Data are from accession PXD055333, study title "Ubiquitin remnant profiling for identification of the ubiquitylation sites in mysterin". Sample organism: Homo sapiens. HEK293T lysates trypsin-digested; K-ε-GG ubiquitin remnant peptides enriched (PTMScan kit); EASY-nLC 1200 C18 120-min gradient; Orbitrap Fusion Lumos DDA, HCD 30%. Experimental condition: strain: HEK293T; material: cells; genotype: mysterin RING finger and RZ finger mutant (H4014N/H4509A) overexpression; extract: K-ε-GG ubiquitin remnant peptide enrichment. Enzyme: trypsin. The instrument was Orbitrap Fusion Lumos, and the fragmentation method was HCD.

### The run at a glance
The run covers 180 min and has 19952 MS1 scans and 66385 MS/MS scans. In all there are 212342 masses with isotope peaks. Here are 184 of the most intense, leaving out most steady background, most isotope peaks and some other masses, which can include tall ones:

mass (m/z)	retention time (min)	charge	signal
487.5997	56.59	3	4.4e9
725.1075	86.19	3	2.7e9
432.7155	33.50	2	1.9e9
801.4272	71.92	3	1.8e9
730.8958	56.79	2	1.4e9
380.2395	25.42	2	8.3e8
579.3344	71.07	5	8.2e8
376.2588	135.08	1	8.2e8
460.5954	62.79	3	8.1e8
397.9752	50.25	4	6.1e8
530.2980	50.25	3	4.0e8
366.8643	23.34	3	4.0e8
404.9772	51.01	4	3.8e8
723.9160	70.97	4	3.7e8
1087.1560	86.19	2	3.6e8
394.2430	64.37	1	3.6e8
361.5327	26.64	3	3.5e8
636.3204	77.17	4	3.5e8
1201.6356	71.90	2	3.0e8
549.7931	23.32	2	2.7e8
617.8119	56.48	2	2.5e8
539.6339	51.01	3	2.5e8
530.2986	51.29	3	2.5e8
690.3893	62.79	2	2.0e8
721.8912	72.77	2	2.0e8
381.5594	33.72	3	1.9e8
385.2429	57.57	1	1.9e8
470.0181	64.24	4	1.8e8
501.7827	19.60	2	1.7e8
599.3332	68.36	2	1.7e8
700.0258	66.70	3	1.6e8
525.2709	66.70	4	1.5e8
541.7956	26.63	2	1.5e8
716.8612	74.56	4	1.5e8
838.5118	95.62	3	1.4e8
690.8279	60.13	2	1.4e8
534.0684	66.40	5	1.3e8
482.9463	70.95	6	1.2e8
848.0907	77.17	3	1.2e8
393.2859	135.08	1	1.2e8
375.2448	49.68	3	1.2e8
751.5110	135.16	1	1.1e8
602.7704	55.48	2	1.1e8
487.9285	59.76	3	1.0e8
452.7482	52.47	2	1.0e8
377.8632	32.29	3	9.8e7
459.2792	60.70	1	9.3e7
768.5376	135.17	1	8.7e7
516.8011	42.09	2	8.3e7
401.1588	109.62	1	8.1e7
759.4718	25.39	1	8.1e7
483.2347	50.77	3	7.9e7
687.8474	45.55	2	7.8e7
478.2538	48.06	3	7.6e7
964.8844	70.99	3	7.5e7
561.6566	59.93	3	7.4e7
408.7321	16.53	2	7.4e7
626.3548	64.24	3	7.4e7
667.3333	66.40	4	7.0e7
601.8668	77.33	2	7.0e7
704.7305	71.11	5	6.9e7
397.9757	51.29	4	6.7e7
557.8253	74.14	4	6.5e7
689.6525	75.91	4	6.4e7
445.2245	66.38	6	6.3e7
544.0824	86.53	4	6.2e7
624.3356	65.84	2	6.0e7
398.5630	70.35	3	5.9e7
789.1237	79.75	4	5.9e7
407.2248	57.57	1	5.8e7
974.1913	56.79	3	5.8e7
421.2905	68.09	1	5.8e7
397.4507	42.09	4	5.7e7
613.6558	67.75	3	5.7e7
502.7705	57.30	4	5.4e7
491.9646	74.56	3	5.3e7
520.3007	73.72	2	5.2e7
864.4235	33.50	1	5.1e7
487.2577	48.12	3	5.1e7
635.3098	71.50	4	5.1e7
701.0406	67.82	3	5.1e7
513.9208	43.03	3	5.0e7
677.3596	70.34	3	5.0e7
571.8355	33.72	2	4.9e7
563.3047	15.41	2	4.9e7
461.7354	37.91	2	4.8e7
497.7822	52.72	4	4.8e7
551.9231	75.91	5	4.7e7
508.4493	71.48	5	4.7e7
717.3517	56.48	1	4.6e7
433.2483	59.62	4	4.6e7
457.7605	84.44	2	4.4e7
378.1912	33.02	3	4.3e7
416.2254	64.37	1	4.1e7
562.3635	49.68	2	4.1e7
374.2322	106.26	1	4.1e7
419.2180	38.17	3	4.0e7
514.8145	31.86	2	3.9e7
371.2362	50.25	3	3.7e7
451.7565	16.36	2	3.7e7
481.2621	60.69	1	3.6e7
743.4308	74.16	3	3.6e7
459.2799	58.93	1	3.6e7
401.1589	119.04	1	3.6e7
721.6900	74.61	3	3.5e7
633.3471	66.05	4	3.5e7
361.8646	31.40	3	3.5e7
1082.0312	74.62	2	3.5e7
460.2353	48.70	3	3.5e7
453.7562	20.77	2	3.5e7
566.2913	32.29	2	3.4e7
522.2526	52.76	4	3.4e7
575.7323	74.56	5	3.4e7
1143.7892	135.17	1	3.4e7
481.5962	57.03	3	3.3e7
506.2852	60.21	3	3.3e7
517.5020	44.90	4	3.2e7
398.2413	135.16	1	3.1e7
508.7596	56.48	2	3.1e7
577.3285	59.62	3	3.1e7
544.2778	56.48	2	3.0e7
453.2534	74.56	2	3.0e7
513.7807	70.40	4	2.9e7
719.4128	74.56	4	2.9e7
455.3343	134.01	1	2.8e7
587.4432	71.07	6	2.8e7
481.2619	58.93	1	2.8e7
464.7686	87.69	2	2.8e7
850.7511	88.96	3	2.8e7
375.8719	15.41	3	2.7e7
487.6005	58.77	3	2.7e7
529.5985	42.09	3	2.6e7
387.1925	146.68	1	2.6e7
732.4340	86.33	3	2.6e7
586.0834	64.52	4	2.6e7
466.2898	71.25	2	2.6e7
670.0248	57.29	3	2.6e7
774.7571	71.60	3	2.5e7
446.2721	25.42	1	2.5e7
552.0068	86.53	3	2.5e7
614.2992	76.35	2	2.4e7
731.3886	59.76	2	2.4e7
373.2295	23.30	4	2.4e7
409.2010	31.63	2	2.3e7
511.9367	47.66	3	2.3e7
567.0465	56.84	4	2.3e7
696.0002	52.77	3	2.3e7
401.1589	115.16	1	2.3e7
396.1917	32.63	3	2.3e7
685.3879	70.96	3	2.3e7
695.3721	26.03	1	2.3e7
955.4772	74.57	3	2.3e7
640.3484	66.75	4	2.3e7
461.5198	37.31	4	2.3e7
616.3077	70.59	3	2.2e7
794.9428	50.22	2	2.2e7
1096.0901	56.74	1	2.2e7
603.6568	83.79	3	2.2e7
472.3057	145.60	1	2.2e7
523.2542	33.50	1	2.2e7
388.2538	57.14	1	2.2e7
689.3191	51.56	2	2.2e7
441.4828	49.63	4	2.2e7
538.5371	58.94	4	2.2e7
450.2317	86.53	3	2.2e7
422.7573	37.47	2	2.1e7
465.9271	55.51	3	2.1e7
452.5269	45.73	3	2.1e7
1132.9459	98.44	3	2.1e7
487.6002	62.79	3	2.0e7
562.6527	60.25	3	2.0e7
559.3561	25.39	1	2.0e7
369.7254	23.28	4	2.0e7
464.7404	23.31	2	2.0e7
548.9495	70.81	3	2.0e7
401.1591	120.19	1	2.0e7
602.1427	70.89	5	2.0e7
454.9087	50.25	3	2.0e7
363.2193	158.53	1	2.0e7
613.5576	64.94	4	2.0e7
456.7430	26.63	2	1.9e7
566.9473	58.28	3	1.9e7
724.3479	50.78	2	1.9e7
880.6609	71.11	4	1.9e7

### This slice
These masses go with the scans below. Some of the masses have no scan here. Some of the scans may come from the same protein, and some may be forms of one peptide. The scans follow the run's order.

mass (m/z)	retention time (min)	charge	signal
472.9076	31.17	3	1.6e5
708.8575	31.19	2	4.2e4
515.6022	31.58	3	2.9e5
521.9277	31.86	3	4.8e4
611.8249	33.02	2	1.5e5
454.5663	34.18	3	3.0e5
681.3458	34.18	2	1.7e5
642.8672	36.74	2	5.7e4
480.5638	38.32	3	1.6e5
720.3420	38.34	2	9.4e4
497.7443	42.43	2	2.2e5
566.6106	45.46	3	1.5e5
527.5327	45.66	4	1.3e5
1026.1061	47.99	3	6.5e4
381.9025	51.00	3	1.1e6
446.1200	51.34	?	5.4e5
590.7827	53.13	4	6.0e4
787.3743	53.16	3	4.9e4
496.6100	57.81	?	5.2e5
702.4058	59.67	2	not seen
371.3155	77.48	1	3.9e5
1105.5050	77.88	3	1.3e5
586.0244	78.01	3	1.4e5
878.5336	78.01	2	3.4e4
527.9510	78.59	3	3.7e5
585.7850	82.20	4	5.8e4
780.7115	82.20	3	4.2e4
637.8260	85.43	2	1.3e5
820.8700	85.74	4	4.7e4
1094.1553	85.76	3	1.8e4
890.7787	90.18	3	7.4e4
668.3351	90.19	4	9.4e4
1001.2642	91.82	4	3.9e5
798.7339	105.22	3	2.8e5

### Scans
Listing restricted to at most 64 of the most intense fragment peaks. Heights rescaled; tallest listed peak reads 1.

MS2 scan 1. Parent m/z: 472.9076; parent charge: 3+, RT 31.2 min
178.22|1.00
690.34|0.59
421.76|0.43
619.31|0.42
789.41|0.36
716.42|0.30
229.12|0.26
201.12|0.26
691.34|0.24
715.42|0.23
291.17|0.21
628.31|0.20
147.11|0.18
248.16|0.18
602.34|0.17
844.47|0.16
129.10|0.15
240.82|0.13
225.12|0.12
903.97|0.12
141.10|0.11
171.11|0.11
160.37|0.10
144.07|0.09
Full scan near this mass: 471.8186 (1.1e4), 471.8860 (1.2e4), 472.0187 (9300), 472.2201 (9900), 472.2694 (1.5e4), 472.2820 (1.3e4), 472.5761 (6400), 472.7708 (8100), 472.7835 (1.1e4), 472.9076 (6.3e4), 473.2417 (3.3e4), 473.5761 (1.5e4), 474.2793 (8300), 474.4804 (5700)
Fragment annotation: 129.10 = y1-H2O, 147.11 = y1, 248.16 = y2, 619.31 = y5, 628.31 = b5, 690.34 = y6, 789.41 = y7
Top candidate: GK[GG]QAEVANQETK
Confidence: 90%
Lower-ranked matches: nothing close

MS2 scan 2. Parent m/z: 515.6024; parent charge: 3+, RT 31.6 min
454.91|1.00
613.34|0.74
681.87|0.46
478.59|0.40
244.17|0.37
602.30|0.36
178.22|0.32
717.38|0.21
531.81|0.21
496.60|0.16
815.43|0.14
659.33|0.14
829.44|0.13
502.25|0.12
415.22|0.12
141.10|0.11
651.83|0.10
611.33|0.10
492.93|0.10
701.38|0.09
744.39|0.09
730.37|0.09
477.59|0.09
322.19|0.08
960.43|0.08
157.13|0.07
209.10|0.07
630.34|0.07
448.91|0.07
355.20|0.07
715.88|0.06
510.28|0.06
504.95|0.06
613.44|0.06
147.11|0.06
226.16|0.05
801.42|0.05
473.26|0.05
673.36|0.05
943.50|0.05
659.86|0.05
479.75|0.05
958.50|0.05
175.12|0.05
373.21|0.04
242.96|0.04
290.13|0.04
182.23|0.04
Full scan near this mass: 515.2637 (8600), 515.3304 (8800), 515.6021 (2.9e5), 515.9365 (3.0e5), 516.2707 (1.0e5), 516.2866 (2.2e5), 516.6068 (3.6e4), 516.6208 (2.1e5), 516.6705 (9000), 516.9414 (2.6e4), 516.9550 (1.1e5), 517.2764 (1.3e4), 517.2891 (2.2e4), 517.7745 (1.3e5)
Fragment annotation: 147.11 = y1, 226.16 = y2-H2O, 244.17 = y2, 355.20 = y3-H2O, 373.21 = y3, 415.22 = y8++, 479.75 = y9++, 502.25 = y4, 602.30 = y12++, 630.34 = y5, 651.83 = y13++, 701.38 = y6, 829.44 = y8, 958.50 = y9
Top candidate: K[GG]VSSAEGAAKEEPK
Confidence: 75%
Lower-ranked matches: KVSSAEGAAK[GG]EEPK (20%)
The peaks do not settle the modification site.

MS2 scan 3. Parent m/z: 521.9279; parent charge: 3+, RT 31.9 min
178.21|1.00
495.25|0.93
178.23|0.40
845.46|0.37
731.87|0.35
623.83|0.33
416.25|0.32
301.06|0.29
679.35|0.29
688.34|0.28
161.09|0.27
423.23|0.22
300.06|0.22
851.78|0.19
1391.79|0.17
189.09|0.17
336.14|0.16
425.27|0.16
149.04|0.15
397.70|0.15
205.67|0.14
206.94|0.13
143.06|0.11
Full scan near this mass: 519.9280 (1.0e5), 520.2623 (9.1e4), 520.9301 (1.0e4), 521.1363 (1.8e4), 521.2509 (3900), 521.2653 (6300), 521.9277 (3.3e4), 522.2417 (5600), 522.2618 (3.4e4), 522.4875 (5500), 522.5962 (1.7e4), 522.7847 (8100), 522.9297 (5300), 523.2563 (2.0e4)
Fragment annotation: 161.09 = a2, 189.09 = b2, 416.25 = y4, 623.83 = y10++, 679.35 = y11-H2O++, 688.34 = y11++, 731.87 = y12++
Top candidate: TSEAK[GG]KEEMPATK
Confidence: 50%
Lower-ranked matches: TSEAKK[GG]EEMPATK (40%)
The peaks do not settle the modification site.

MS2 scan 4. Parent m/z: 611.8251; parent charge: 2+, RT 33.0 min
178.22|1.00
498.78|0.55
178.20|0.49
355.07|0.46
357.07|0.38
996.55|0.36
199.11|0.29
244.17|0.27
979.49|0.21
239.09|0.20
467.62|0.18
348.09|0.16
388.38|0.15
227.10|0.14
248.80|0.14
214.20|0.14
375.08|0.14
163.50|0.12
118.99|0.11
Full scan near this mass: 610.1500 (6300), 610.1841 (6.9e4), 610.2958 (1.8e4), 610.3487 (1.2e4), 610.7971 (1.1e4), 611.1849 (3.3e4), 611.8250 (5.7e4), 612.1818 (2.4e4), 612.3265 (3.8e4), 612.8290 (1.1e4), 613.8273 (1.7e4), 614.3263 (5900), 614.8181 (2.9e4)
Fragment annotation: 199.11 = a2, 227.10 = b2, 244.17 = y2, 498.78 = y9++, 979.49 = b9, 996.55 = y9
Top candidate: PEPSK[GG]SAPAPK
Confidence: 60%
Lower-ranked matches: something else (40%)

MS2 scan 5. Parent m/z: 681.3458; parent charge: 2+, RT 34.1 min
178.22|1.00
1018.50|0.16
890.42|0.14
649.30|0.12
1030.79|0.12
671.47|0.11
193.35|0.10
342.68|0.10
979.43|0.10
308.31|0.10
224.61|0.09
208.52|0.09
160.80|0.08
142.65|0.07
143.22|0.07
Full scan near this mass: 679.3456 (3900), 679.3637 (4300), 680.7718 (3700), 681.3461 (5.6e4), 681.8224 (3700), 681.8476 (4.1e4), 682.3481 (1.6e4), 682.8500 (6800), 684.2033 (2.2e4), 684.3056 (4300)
Fragment annotation: 649.30 = y5, 890.42 = y7, 1018.50 = y8
Top candidate: TK[GG]QIQNMEQK
Confidence: 90%
Lower-ranked matches: nothing close

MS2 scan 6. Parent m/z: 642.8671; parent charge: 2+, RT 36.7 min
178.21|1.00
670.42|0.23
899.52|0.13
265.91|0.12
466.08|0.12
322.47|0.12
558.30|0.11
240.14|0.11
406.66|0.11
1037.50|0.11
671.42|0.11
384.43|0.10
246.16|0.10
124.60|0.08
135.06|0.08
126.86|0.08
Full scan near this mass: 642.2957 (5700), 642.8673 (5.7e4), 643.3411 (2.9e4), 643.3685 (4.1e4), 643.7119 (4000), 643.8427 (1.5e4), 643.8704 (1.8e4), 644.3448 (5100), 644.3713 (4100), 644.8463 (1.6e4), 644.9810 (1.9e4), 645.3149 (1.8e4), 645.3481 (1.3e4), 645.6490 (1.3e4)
Fragment annotation: 240.14 = b3-H2O, 670.42 = y5, 899.52 = y7
Top candidate: ASVQTQPAIK[GG]K
Confidence: 55%
Lower-ranked matches: ASVQTQPAIKK[GG] (5%); something else (40%)
The peaks do not settle the modification site.

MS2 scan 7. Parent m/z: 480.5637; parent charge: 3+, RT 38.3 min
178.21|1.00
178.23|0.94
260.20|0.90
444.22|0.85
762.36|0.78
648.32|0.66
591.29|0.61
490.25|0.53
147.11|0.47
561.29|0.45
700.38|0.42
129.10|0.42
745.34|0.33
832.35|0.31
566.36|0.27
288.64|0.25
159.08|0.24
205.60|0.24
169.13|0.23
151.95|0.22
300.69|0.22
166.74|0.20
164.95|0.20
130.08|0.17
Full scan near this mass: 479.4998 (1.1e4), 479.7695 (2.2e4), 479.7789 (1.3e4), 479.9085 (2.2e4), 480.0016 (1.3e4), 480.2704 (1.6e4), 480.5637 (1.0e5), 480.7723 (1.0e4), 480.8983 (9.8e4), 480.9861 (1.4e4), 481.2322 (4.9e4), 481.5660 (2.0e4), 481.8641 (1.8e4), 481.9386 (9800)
Fragment annotation: 129.10 = y1-H2O, 130.08 = y1-NH3, 147.11 = y1, 159.08 = internal SA, 260.20 = y2, 444.22 = b3, 490.25 = y4, 561.29 = y5, 591.29 = b4, 648.32 = y6, 745.34 = y7-NH3, 762.36 = y7
Top candidate: K[GG]SNFSNSADDIK
Confidence: 99%
Lower-ranked matches: nothing close

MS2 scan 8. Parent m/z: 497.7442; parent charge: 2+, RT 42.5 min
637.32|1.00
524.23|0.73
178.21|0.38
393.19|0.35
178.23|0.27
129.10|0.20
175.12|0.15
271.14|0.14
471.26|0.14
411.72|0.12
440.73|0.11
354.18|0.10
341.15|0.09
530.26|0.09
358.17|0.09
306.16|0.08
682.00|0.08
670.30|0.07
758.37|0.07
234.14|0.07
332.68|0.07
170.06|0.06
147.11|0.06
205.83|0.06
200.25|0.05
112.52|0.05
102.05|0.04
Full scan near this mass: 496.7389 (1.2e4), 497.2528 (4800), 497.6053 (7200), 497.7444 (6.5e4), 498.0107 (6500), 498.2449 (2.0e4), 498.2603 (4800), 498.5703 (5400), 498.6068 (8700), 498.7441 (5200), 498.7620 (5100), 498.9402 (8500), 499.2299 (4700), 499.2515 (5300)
Fragment annotation: 175.12 = y1, 306.16 = y2, 341.15 = b2-NH3, 358.17 = b2, 393.19 = y3, 471.26 = b3, 524.23 = y4, 637.32 = y5
Top candidate: DK[GG]LMSMR
Confidence: 99%
Lower-ranked matches: nothing close

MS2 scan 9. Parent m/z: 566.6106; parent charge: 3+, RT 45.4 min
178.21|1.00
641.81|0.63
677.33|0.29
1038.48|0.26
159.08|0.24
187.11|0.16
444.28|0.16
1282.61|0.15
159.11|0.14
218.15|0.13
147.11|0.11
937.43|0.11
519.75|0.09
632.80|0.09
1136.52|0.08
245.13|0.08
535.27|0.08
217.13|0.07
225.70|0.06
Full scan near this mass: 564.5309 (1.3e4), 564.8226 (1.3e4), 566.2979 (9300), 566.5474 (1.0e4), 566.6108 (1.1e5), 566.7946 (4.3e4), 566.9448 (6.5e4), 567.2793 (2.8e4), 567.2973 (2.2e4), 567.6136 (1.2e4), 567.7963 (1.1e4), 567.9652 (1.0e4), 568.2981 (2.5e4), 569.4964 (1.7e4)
Fragment annotation: 147.11 = y1, 159.08 = b2, 159.11 = internal SV-CO, 187.11 = internal SV, 217.13 = internal PF-CO, 218.15 = y2, 245.13 = internal PF, 519.75 = y8++, 535.27 = y5, 632.80 = b11++, 641.81 = y10++, 677.33 = y11++, 937.43 = y7, 1038.48 = y8, 1282.61 = y10
Top candidate: SASVAPFTC[Carbamidomethyl]K[GG]TSEAK
Confidence: 99%
Lower-ranked matches: nothing close

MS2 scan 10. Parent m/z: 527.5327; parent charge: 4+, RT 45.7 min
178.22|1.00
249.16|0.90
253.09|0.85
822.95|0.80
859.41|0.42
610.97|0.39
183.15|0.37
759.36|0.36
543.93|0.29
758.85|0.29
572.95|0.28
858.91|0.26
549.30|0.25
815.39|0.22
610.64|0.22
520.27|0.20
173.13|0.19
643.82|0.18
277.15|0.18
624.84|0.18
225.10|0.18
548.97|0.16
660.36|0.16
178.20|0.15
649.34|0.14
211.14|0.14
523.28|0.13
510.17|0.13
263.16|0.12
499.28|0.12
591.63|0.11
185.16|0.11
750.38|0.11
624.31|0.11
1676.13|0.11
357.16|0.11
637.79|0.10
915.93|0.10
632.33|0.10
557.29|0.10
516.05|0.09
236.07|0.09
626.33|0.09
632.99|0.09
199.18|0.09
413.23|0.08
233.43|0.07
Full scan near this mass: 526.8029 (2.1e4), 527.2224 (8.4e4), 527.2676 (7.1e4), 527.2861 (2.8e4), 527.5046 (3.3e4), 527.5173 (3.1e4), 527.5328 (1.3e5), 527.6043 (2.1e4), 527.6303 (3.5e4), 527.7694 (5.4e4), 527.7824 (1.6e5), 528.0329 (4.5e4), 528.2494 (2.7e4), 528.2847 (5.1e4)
Fragment annotation: 225.10 = a2, 253.09 = b2, 520.27 = y5, 523.28 = precursor-NH3++++, 624.84 = y10++, 660.36 = y11++, 822.95 = y14++
Top candidate: DHPLPEVAHVK[GG]HLSASQK
Confidence: 90%
Lower-ranked matches: nothing close

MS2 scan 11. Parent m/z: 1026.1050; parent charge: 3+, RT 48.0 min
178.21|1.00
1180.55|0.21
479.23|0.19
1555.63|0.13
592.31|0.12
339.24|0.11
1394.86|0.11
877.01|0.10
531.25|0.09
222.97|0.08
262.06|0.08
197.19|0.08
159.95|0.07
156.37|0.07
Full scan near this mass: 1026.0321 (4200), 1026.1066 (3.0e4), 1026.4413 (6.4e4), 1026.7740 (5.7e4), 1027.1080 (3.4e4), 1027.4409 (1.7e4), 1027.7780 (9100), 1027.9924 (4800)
Fragment annotation: 479.23 = y4, 531.25 = b5, 592.31 = y5, 1180.55 = y11
Top candidate: SSGGK[GG]GGSC[Carbamidomethyl]SQAAC[Carbamidomethyl]SNSAQGSDESLITC[Carbamidomethyl]KA
Confidence: 60%
Lower-ranked matches: something else (40%)

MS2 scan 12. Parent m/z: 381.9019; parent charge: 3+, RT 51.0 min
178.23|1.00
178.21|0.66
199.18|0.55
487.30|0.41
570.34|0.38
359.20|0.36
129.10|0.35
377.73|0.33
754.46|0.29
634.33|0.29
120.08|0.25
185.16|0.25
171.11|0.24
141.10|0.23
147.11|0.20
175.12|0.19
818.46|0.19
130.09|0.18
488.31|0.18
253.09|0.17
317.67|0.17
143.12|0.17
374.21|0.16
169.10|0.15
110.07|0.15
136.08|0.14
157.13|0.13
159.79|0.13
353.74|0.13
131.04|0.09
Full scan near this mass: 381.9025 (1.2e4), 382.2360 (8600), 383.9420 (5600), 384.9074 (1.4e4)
Fragment annotation: 175.12 = y1, 199.18 = a2, 317.67 = y5++, 359.20 = y3, 374.21 = y6++, 487.30 = y4, 570.34 = y5-CH4SO, 634.33 = y5, 754.46 = y7-CH4SO, 818.46 = y7
Top candidate: LIVALM[Oxidation]KPSR
Confidence: 95%
Lower-ranked matches: nothing close

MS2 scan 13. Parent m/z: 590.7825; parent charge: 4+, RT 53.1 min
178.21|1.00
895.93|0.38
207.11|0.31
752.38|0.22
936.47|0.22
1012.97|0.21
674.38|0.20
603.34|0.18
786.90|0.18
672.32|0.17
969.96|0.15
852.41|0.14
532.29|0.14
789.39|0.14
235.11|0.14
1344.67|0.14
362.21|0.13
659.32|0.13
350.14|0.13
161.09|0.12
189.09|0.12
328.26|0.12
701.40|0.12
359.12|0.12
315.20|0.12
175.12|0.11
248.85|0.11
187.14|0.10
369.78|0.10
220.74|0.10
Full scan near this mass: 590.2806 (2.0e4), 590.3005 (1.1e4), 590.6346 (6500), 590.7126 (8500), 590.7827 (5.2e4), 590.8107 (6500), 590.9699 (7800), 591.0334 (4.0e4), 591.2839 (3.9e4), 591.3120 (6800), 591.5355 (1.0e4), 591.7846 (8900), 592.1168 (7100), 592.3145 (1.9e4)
Fragment annotation: 161.09 = a2, 189.09 = b2, 315.20 = y3, 659.32 = y6, 672.32 = y11++, 786.90 = y13++, 852.41 = y14++, 895.93 = y15++, 1012.97 = y17++
Top candidate: STFSFSMTKPSEK[GG]ESEQPAK
Confidence: 85%
Lower-ranked matches: something else (15%)

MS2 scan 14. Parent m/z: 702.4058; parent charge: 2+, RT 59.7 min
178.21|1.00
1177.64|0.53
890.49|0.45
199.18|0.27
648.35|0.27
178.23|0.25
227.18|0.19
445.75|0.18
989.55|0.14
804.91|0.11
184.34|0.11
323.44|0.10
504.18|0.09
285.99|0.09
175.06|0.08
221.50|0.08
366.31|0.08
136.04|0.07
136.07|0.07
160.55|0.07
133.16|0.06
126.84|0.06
Fragment annotation: 199.18 = a2, 227.18 = b2, 445.75 = y7++, 648.35 = y6, 890.49 = y7, 989.55 = y8, 1177.64 = y10
Top candidate: ILSTVK[GG]ATMLGR
Confidence: 90%
Lower-ranked matches: nothing close

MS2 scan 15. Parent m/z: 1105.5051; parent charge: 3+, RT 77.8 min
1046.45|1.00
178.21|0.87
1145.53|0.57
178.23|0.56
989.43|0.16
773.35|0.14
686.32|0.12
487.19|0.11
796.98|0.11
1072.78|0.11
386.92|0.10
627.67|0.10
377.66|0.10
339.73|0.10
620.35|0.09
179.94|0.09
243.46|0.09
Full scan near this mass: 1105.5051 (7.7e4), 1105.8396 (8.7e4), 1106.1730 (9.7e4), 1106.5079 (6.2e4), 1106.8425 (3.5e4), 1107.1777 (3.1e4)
Fragment annotation: 686.32 = y5, 773.35 = y6, 989.43 = y8, 1046.45 = y9, 1145.53 = y10
Top candidate: AIK[GG]QVYEEEYGSSLEDDVVGDTSGYYQR
Confidence: 60%
Lower-ranked matches: something else (40%)

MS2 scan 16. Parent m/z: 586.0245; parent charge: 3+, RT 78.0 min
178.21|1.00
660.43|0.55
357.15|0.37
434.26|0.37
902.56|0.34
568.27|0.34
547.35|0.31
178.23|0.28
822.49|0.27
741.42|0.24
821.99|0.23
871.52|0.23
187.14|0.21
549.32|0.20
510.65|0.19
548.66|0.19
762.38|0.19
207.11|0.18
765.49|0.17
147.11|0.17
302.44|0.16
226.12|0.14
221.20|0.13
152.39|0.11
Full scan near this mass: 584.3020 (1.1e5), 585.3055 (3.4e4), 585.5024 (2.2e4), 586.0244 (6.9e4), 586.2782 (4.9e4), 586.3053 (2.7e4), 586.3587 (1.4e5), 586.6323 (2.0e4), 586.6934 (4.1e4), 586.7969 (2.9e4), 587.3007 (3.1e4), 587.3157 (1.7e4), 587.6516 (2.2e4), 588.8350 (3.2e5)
Fragment annotation: 147.11 = y1, 434.26 = y4, 547.35 = y5, 660.43 = y6, 741.42 = b7, 821.99 = y14++, 822.49 = y14++ isotope, 902.56 = y7
Top candidate: IPTISTQLK[GG]ILSTVK
Confidence: 99%
Lower-ranked matches: nothing close

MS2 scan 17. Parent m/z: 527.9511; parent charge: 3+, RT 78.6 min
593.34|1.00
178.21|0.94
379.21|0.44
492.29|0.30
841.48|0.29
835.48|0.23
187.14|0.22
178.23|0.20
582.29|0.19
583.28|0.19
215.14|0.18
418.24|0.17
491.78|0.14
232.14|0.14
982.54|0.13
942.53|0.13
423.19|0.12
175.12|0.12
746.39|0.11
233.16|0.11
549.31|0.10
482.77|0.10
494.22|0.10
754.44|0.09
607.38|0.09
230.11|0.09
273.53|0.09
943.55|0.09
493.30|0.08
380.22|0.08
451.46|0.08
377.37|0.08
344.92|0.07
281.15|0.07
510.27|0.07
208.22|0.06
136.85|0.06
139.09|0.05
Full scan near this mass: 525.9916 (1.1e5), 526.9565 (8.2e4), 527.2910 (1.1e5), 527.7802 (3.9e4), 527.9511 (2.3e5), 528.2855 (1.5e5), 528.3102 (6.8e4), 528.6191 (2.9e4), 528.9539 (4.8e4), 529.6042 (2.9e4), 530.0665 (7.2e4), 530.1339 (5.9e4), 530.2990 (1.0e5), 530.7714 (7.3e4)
Fragment annotation: 175.12 = y1, 187.14 = internal TL-CO, 215.14 = internal TL, 230.11 = a2, 232.14 = y2, 379.21 = y3, 418.24 = y6++, 482.77 = y7-H2O++, 491.78 = y7++, 492.29 = y4, 582.29 = b6-H2O, 583.28 = b6-NH3, 593.34 = y5, 835.48 = y6, 982.54 = y7
Top candidate: QEISAAFK[GG]TLFGR
Confidence: 99%
Lower-ranked matches: nothing close

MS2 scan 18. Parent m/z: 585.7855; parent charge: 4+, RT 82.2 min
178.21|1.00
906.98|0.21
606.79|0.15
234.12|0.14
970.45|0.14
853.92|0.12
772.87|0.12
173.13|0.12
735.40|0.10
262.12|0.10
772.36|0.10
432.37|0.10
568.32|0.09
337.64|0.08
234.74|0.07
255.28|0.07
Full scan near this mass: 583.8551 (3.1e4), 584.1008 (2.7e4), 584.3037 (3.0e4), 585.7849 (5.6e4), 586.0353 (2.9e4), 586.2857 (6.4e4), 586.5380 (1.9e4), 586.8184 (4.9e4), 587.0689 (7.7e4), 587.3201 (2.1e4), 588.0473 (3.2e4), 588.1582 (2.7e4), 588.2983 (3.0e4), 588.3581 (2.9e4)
Fragment annotation: 234.12 = a2, 262.12 = b2, 606.79 = y10++, 772.36 = y13++, 853.92 = y14++, 970.45 = y9
Top candidate: NFATSLYSMIK[GG]GDTSGDYKK
Confidence: 85%
Lower-ranked matches: something else (15%)

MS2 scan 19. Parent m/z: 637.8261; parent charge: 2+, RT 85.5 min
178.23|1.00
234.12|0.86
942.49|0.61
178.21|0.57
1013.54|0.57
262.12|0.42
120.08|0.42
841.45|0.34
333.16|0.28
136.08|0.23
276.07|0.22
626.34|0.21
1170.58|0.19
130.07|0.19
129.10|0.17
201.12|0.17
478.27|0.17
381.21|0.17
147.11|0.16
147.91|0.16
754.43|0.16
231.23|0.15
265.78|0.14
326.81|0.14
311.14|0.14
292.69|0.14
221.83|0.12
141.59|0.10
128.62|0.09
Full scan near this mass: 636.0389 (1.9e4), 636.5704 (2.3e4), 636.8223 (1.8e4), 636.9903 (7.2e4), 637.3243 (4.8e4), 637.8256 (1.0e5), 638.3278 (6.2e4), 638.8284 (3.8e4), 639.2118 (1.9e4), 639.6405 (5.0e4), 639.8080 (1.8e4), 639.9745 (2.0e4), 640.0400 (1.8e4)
Fragment annotation: 120.08 = F immonium, 129.10 = y1-H2O, 136.08 = Y immonium, 147.11 = y1, 201.12 = internal SL, 234.12 = a2, 262.12 = b2, 333.16 = b3, 478.27 = y4, 841.45 = y7, 942.49 = y8, 1013.54 = y9
Top candidate: NFATSLYSMIK
Confidence: 99%
Lower-ranked matches: nothing close

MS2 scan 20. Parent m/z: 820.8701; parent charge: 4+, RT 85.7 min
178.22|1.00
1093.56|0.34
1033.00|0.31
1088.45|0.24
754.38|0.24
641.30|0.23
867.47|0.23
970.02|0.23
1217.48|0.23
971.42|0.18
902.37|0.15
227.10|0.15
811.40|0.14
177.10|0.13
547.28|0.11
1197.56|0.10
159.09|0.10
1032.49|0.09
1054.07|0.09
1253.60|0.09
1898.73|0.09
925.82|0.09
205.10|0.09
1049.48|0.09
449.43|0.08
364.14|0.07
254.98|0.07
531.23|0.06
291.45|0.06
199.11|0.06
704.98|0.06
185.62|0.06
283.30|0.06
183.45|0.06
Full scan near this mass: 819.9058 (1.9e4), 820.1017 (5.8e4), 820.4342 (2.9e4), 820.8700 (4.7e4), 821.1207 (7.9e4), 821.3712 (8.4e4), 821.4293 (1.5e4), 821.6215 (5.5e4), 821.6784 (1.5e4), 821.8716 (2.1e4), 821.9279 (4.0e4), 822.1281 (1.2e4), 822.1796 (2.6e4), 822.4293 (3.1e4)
Fragment annotation: 159.09 = W immonium, 177.10 = a2, 199.11 = internal EP-CO, 205.10 = b2, 227.10 = internal EP, 547.28 = y9++, 641.30 = y5, 754.38 = y6, 811.40 = internal PEK[GG]NLD, 867.47 = y7, 902.37 = b8, 1032.49 = y16++, 1088.45 = b9, 1093.56 = y9, 1217.48 = b10, 1253.60 = y10
Top candidate: GFSEEHNTWEPEK[GG]NLDC[Carbamidomethyl]PELISEFMK
Confidence: 90%
Lower-ranked matches: nothing close

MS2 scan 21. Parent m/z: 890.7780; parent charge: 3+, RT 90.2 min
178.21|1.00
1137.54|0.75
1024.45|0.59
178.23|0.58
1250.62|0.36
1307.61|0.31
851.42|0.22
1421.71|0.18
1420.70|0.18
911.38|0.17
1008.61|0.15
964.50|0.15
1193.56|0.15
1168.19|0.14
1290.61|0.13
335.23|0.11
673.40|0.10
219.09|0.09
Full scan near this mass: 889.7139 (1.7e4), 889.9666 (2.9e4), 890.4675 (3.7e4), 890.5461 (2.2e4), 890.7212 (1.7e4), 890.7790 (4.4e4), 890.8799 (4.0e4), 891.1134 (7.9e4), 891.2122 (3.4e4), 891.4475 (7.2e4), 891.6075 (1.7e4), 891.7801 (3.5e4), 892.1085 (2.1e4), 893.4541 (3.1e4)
Fragment annotation: 851.42 = y6, 911.38 = b7, 964.50 = y7, 1024.45 = b8, 1137.54 = b9, 1193.56 = y9, 1250.62 = b10, 1290.61 = y10-NH3, 1307.61 = y10, 1420.70 = y11
Top candidate: AYNHYFDLIIINDNLDK[GG]AFEK
Confidence: 90%
Lower-ranked matches: nothing close

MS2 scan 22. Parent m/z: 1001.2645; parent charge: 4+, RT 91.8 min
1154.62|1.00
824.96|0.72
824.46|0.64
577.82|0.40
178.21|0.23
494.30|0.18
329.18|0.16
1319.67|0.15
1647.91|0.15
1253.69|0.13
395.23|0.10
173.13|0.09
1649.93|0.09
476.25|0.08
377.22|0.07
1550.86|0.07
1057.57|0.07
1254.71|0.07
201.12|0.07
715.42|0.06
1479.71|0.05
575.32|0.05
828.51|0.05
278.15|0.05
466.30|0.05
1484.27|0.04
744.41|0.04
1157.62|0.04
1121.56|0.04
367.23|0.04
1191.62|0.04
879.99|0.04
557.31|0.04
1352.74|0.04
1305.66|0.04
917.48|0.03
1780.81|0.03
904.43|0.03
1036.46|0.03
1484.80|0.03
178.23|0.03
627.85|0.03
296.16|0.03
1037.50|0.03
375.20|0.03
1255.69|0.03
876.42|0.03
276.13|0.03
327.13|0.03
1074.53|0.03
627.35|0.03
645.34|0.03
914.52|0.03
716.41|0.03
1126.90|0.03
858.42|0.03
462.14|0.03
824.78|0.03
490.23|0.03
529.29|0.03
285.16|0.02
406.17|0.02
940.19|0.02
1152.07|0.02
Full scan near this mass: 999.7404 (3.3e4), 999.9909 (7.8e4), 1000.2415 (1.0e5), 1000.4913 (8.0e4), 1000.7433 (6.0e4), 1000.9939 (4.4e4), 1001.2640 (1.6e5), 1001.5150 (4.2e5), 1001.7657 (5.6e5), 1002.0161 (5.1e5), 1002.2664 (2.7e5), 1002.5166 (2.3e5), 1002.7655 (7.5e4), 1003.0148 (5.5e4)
Fragment annotation: 173.13 = a2, 201.12 = b2, 276.13 = internal QF, 278.15 = internal PPT-H2O, 285.16 = internal GIN, 296.16 = internal PPT, 327.13 = internal PGGD, 329.18 = b3, 375.20 = internal QFV, 395.23 = internal PPTV, 406.17 = internal NYQ, 476.25 = b4, 494.30 = internal PPTVV, 529.29 = y9++, 557.31 = b5-H2O, 575.32 = b5, 577.82 = y10++, 627.35 = y11++, 627.85 = y11++ isotope, 645.34 = internal PTGFK[GG], 715.42 = y5, 744.41 = internal PTGFK[GG]V, 824.46 = y15++, 824.96 = y15++ isotope, 828.51 = y6, 858.42 = b7-H2O, 876.42 = b7, 879.99 = y16-NH3++, 1036.46 = b8, 1057.57 = y9, 1154.62 = y10, 1253.69 = y11, 1305.66 = y33+++, 1550.86 = y14, 1647.91 = y15
Top candidate: SIQFVDWC[Carbamidomethyl]PTGFK[GG]VGINYQPPTVVPGGDLAK[GG]VQR
Confidence: 25%
Lower-ranked matches: something else (75%)

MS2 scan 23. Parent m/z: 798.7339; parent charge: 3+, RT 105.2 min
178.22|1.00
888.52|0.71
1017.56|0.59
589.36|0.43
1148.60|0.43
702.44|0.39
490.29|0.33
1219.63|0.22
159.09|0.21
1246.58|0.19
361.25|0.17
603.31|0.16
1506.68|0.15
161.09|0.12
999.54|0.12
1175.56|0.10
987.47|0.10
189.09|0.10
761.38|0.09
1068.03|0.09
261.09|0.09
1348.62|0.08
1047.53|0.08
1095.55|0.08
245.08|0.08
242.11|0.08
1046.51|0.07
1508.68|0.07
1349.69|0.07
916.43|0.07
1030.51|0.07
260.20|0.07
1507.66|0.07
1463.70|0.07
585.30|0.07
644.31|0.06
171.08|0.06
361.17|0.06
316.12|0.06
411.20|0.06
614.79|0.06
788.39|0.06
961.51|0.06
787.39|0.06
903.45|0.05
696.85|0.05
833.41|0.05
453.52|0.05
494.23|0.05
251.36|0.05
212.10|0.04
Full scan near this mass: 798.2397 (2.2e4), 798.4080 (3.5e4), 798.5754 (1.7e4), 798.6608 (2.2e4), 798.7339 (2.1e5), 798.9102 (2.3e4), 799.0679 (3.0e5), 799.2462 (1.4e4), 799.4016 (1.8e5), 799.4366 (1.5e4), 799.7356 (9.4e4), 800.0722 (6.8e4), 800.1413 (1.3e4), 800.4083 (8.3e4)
Fragment annotation: 159.09 = W immonium, 161.09 = a2, 171.08 = b2-H2O, 189.09 = b2, 242.11 = b3-H2O, 245.08 = internal DE, 260.20 = y2, 261.09 = internal ME, 316.12 = internal DEA, 361.17 = b4, 361.25 = y3, 490.29 = y4, 585.30 = b5-H2O, 589.36 = y5, 603.31 = b5, 614.79 = b12-H2O++, 702.44 = y6, 761.38 = b7, 888.52 = y7, 999.54 = y8-H2O, 1017.56 = y8, 1046.51 = b10, 1068.03 = y18++, 1148.60 = y9, 1175.56 = b11, 1219.63 = y10, 1246.58 = b12, 1463.70 = y12, 1506.68 = b14
Top candidate: TSATK[GG]GTGLDEAMEWLVETLK
Confidence: 99%
Lower-ranked matches: nothing close

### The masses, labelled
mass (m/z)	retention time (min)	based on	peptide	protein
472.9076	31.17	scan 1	GK[GG]QAEVANQETK	HMGN1
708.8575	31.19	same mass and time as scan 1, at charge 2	GK[GG]QAEVANQETK	HMGN1
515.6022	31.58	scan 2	K[GG]VSSAEGAAKEEPK (site uncertain)	HMGN1
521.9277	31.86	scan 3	TSEAK[GG]KEEMPATK (site uncertain)	NUP153
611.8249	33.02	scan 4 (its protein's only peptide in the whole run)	PEPSK[GG]SAPAPK (uncertain)	H2BC15 (or a close relative), if the peptide is right (rests on one peptide)
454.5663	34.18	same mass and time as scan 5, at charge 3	TK[GG]QIQNMEQK	CFAP36
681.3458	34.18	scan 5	TK[GG]QIQNMEQK	CFAP36
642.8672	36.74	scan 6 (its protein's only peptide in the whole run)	ASVQTQPAIK[GG]K (uncertain)	BARD1, if the peptide is right (rests on one peptide)
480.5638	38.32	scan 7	K[GG]SNFSNSADDIK	CBX5
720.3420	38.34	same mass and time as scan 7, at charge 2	K[GG]SNFSNSADDIK	CBX5
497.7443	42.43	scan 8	DK[GG]LMSMR	CFAP36
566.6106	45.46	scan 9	SASVAPFTC[Carbamidomethyl]K[GG]TSEAK	NUP153
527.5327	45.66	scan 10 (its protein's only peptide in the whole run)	DHPLPEVAHVK[GG]HLSASQK	COX4I1 (rests on one peptide)
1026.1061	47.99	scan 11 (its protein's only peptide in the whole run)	SSGGK[GG]GGSC[Carbamidomethyl]SQAAC[Carbamidomethyl]SNSAQGSDESLITC[Carbamidomethyl]KA (uncertain)	HLA-C, if the peptide is right (rests on one peptide)
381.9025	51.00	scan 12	LIVALM[Oxidation]KPSR	ANXA5
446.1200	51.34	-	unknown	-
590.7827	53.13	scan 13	STFSFSMTKPSEK[GG]ESEQPAK	NUP153
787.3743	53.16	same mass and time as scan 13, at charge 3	STFSFSMTKPSEK[GG]ESEQPAK	NUP153
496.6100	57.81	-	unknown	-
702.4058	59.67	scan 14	ILSTVK[GG]ATMLGR	VCL
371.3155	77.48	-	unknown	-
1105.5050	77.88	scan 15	AIK[GG]QVYEEEYGSSLEDDVVGDTSGYYQR (uncertain)	ANXA5, if the peptide is right
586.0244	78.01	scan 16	IPTISTQLK[GG]ILSTVK	VCL
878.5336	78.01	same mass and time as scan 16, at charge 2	IPTISTQLK[GG]ILSTVK	VCL
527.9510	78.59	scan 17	QEISAAFK[GG]TLFGR	ANXA5
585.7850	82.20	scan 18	NFATSLYSMIK[GG]GDTSGDYKK	ANXA5
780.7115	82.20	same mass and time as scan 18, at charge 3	NFATSLYSMIK[GG]GDTSGDYKK	ANXA5
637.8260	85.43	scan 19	NFATSLYSMIK	ANXA5
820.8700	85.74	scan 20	GFSEEHNTWEPEK[GG]NLDC[Carbamidomethyl]PELISEFMK	CBX5
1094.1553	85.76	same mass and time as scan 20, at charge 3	GFSEEHNTWEPEK[GG]NLDC[Carbamidomethyl]PELISEFMK	CBX5
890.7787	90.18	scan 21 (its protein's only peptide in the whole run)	AYNHYFDLIIINDNLDK[GG]AFEK	PALS2 (rests on one peptide)
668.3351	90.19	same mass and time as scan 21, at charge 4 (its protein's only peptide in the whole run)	AYNHYFDLIIINDNLDK[GG]AFEK	PALS2 (rests on one peptide)
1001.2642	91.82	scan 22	SIQFVDWC[Carbamidomethyl]PTGFK[GG]VGINYQPPTVVPGGDLAK[GG]VQR (only a guess)	TUBA1B (or a close relative), if the peptide is right
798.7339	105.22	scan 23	TSATK[GG]GTGLDEAMEWLVETLK	ARL1

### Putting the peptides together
- Scans 1 and 2: 2 peptides of Non-histone chromosomal protein HMG-14 (HMGN1, P05114). These scans cover residues 5-18 and 60-71 of its 100 residues.
- Scans 3, 9 and 13: 3 peptides of Nuclear pore complex protein Nup153 (NUP153, P49790). These scans cover residues 1057-1079 and 1149-1168 of its 1475 residues.
- Scans 5 and 8: 2 peptides of Cilia- and flagella-associated protein 36 (CFAP36, Q96G28). These scans cover residues 281-287 and 292-301 of its 342 residues.
- Scans 7 and 20: 2 peptides of Chromobox protein homolog 5 (CBX5, P45973). These scans cover residues 43-68 and 91-102 of its 191 residues.
- Scans 12, 17, 18 and 19: 4 peptides of Annexin A5 (ANXA5, P08758). These scans cover residues 51-63, 80-89 and 291-310 of its 320 residues. Scan 15 may belong here too.
- Scans 14 and 16: 2 peptides of Vinculin (VCL, P18206). These scans cover residues 1056-1076 of its 1134 residues.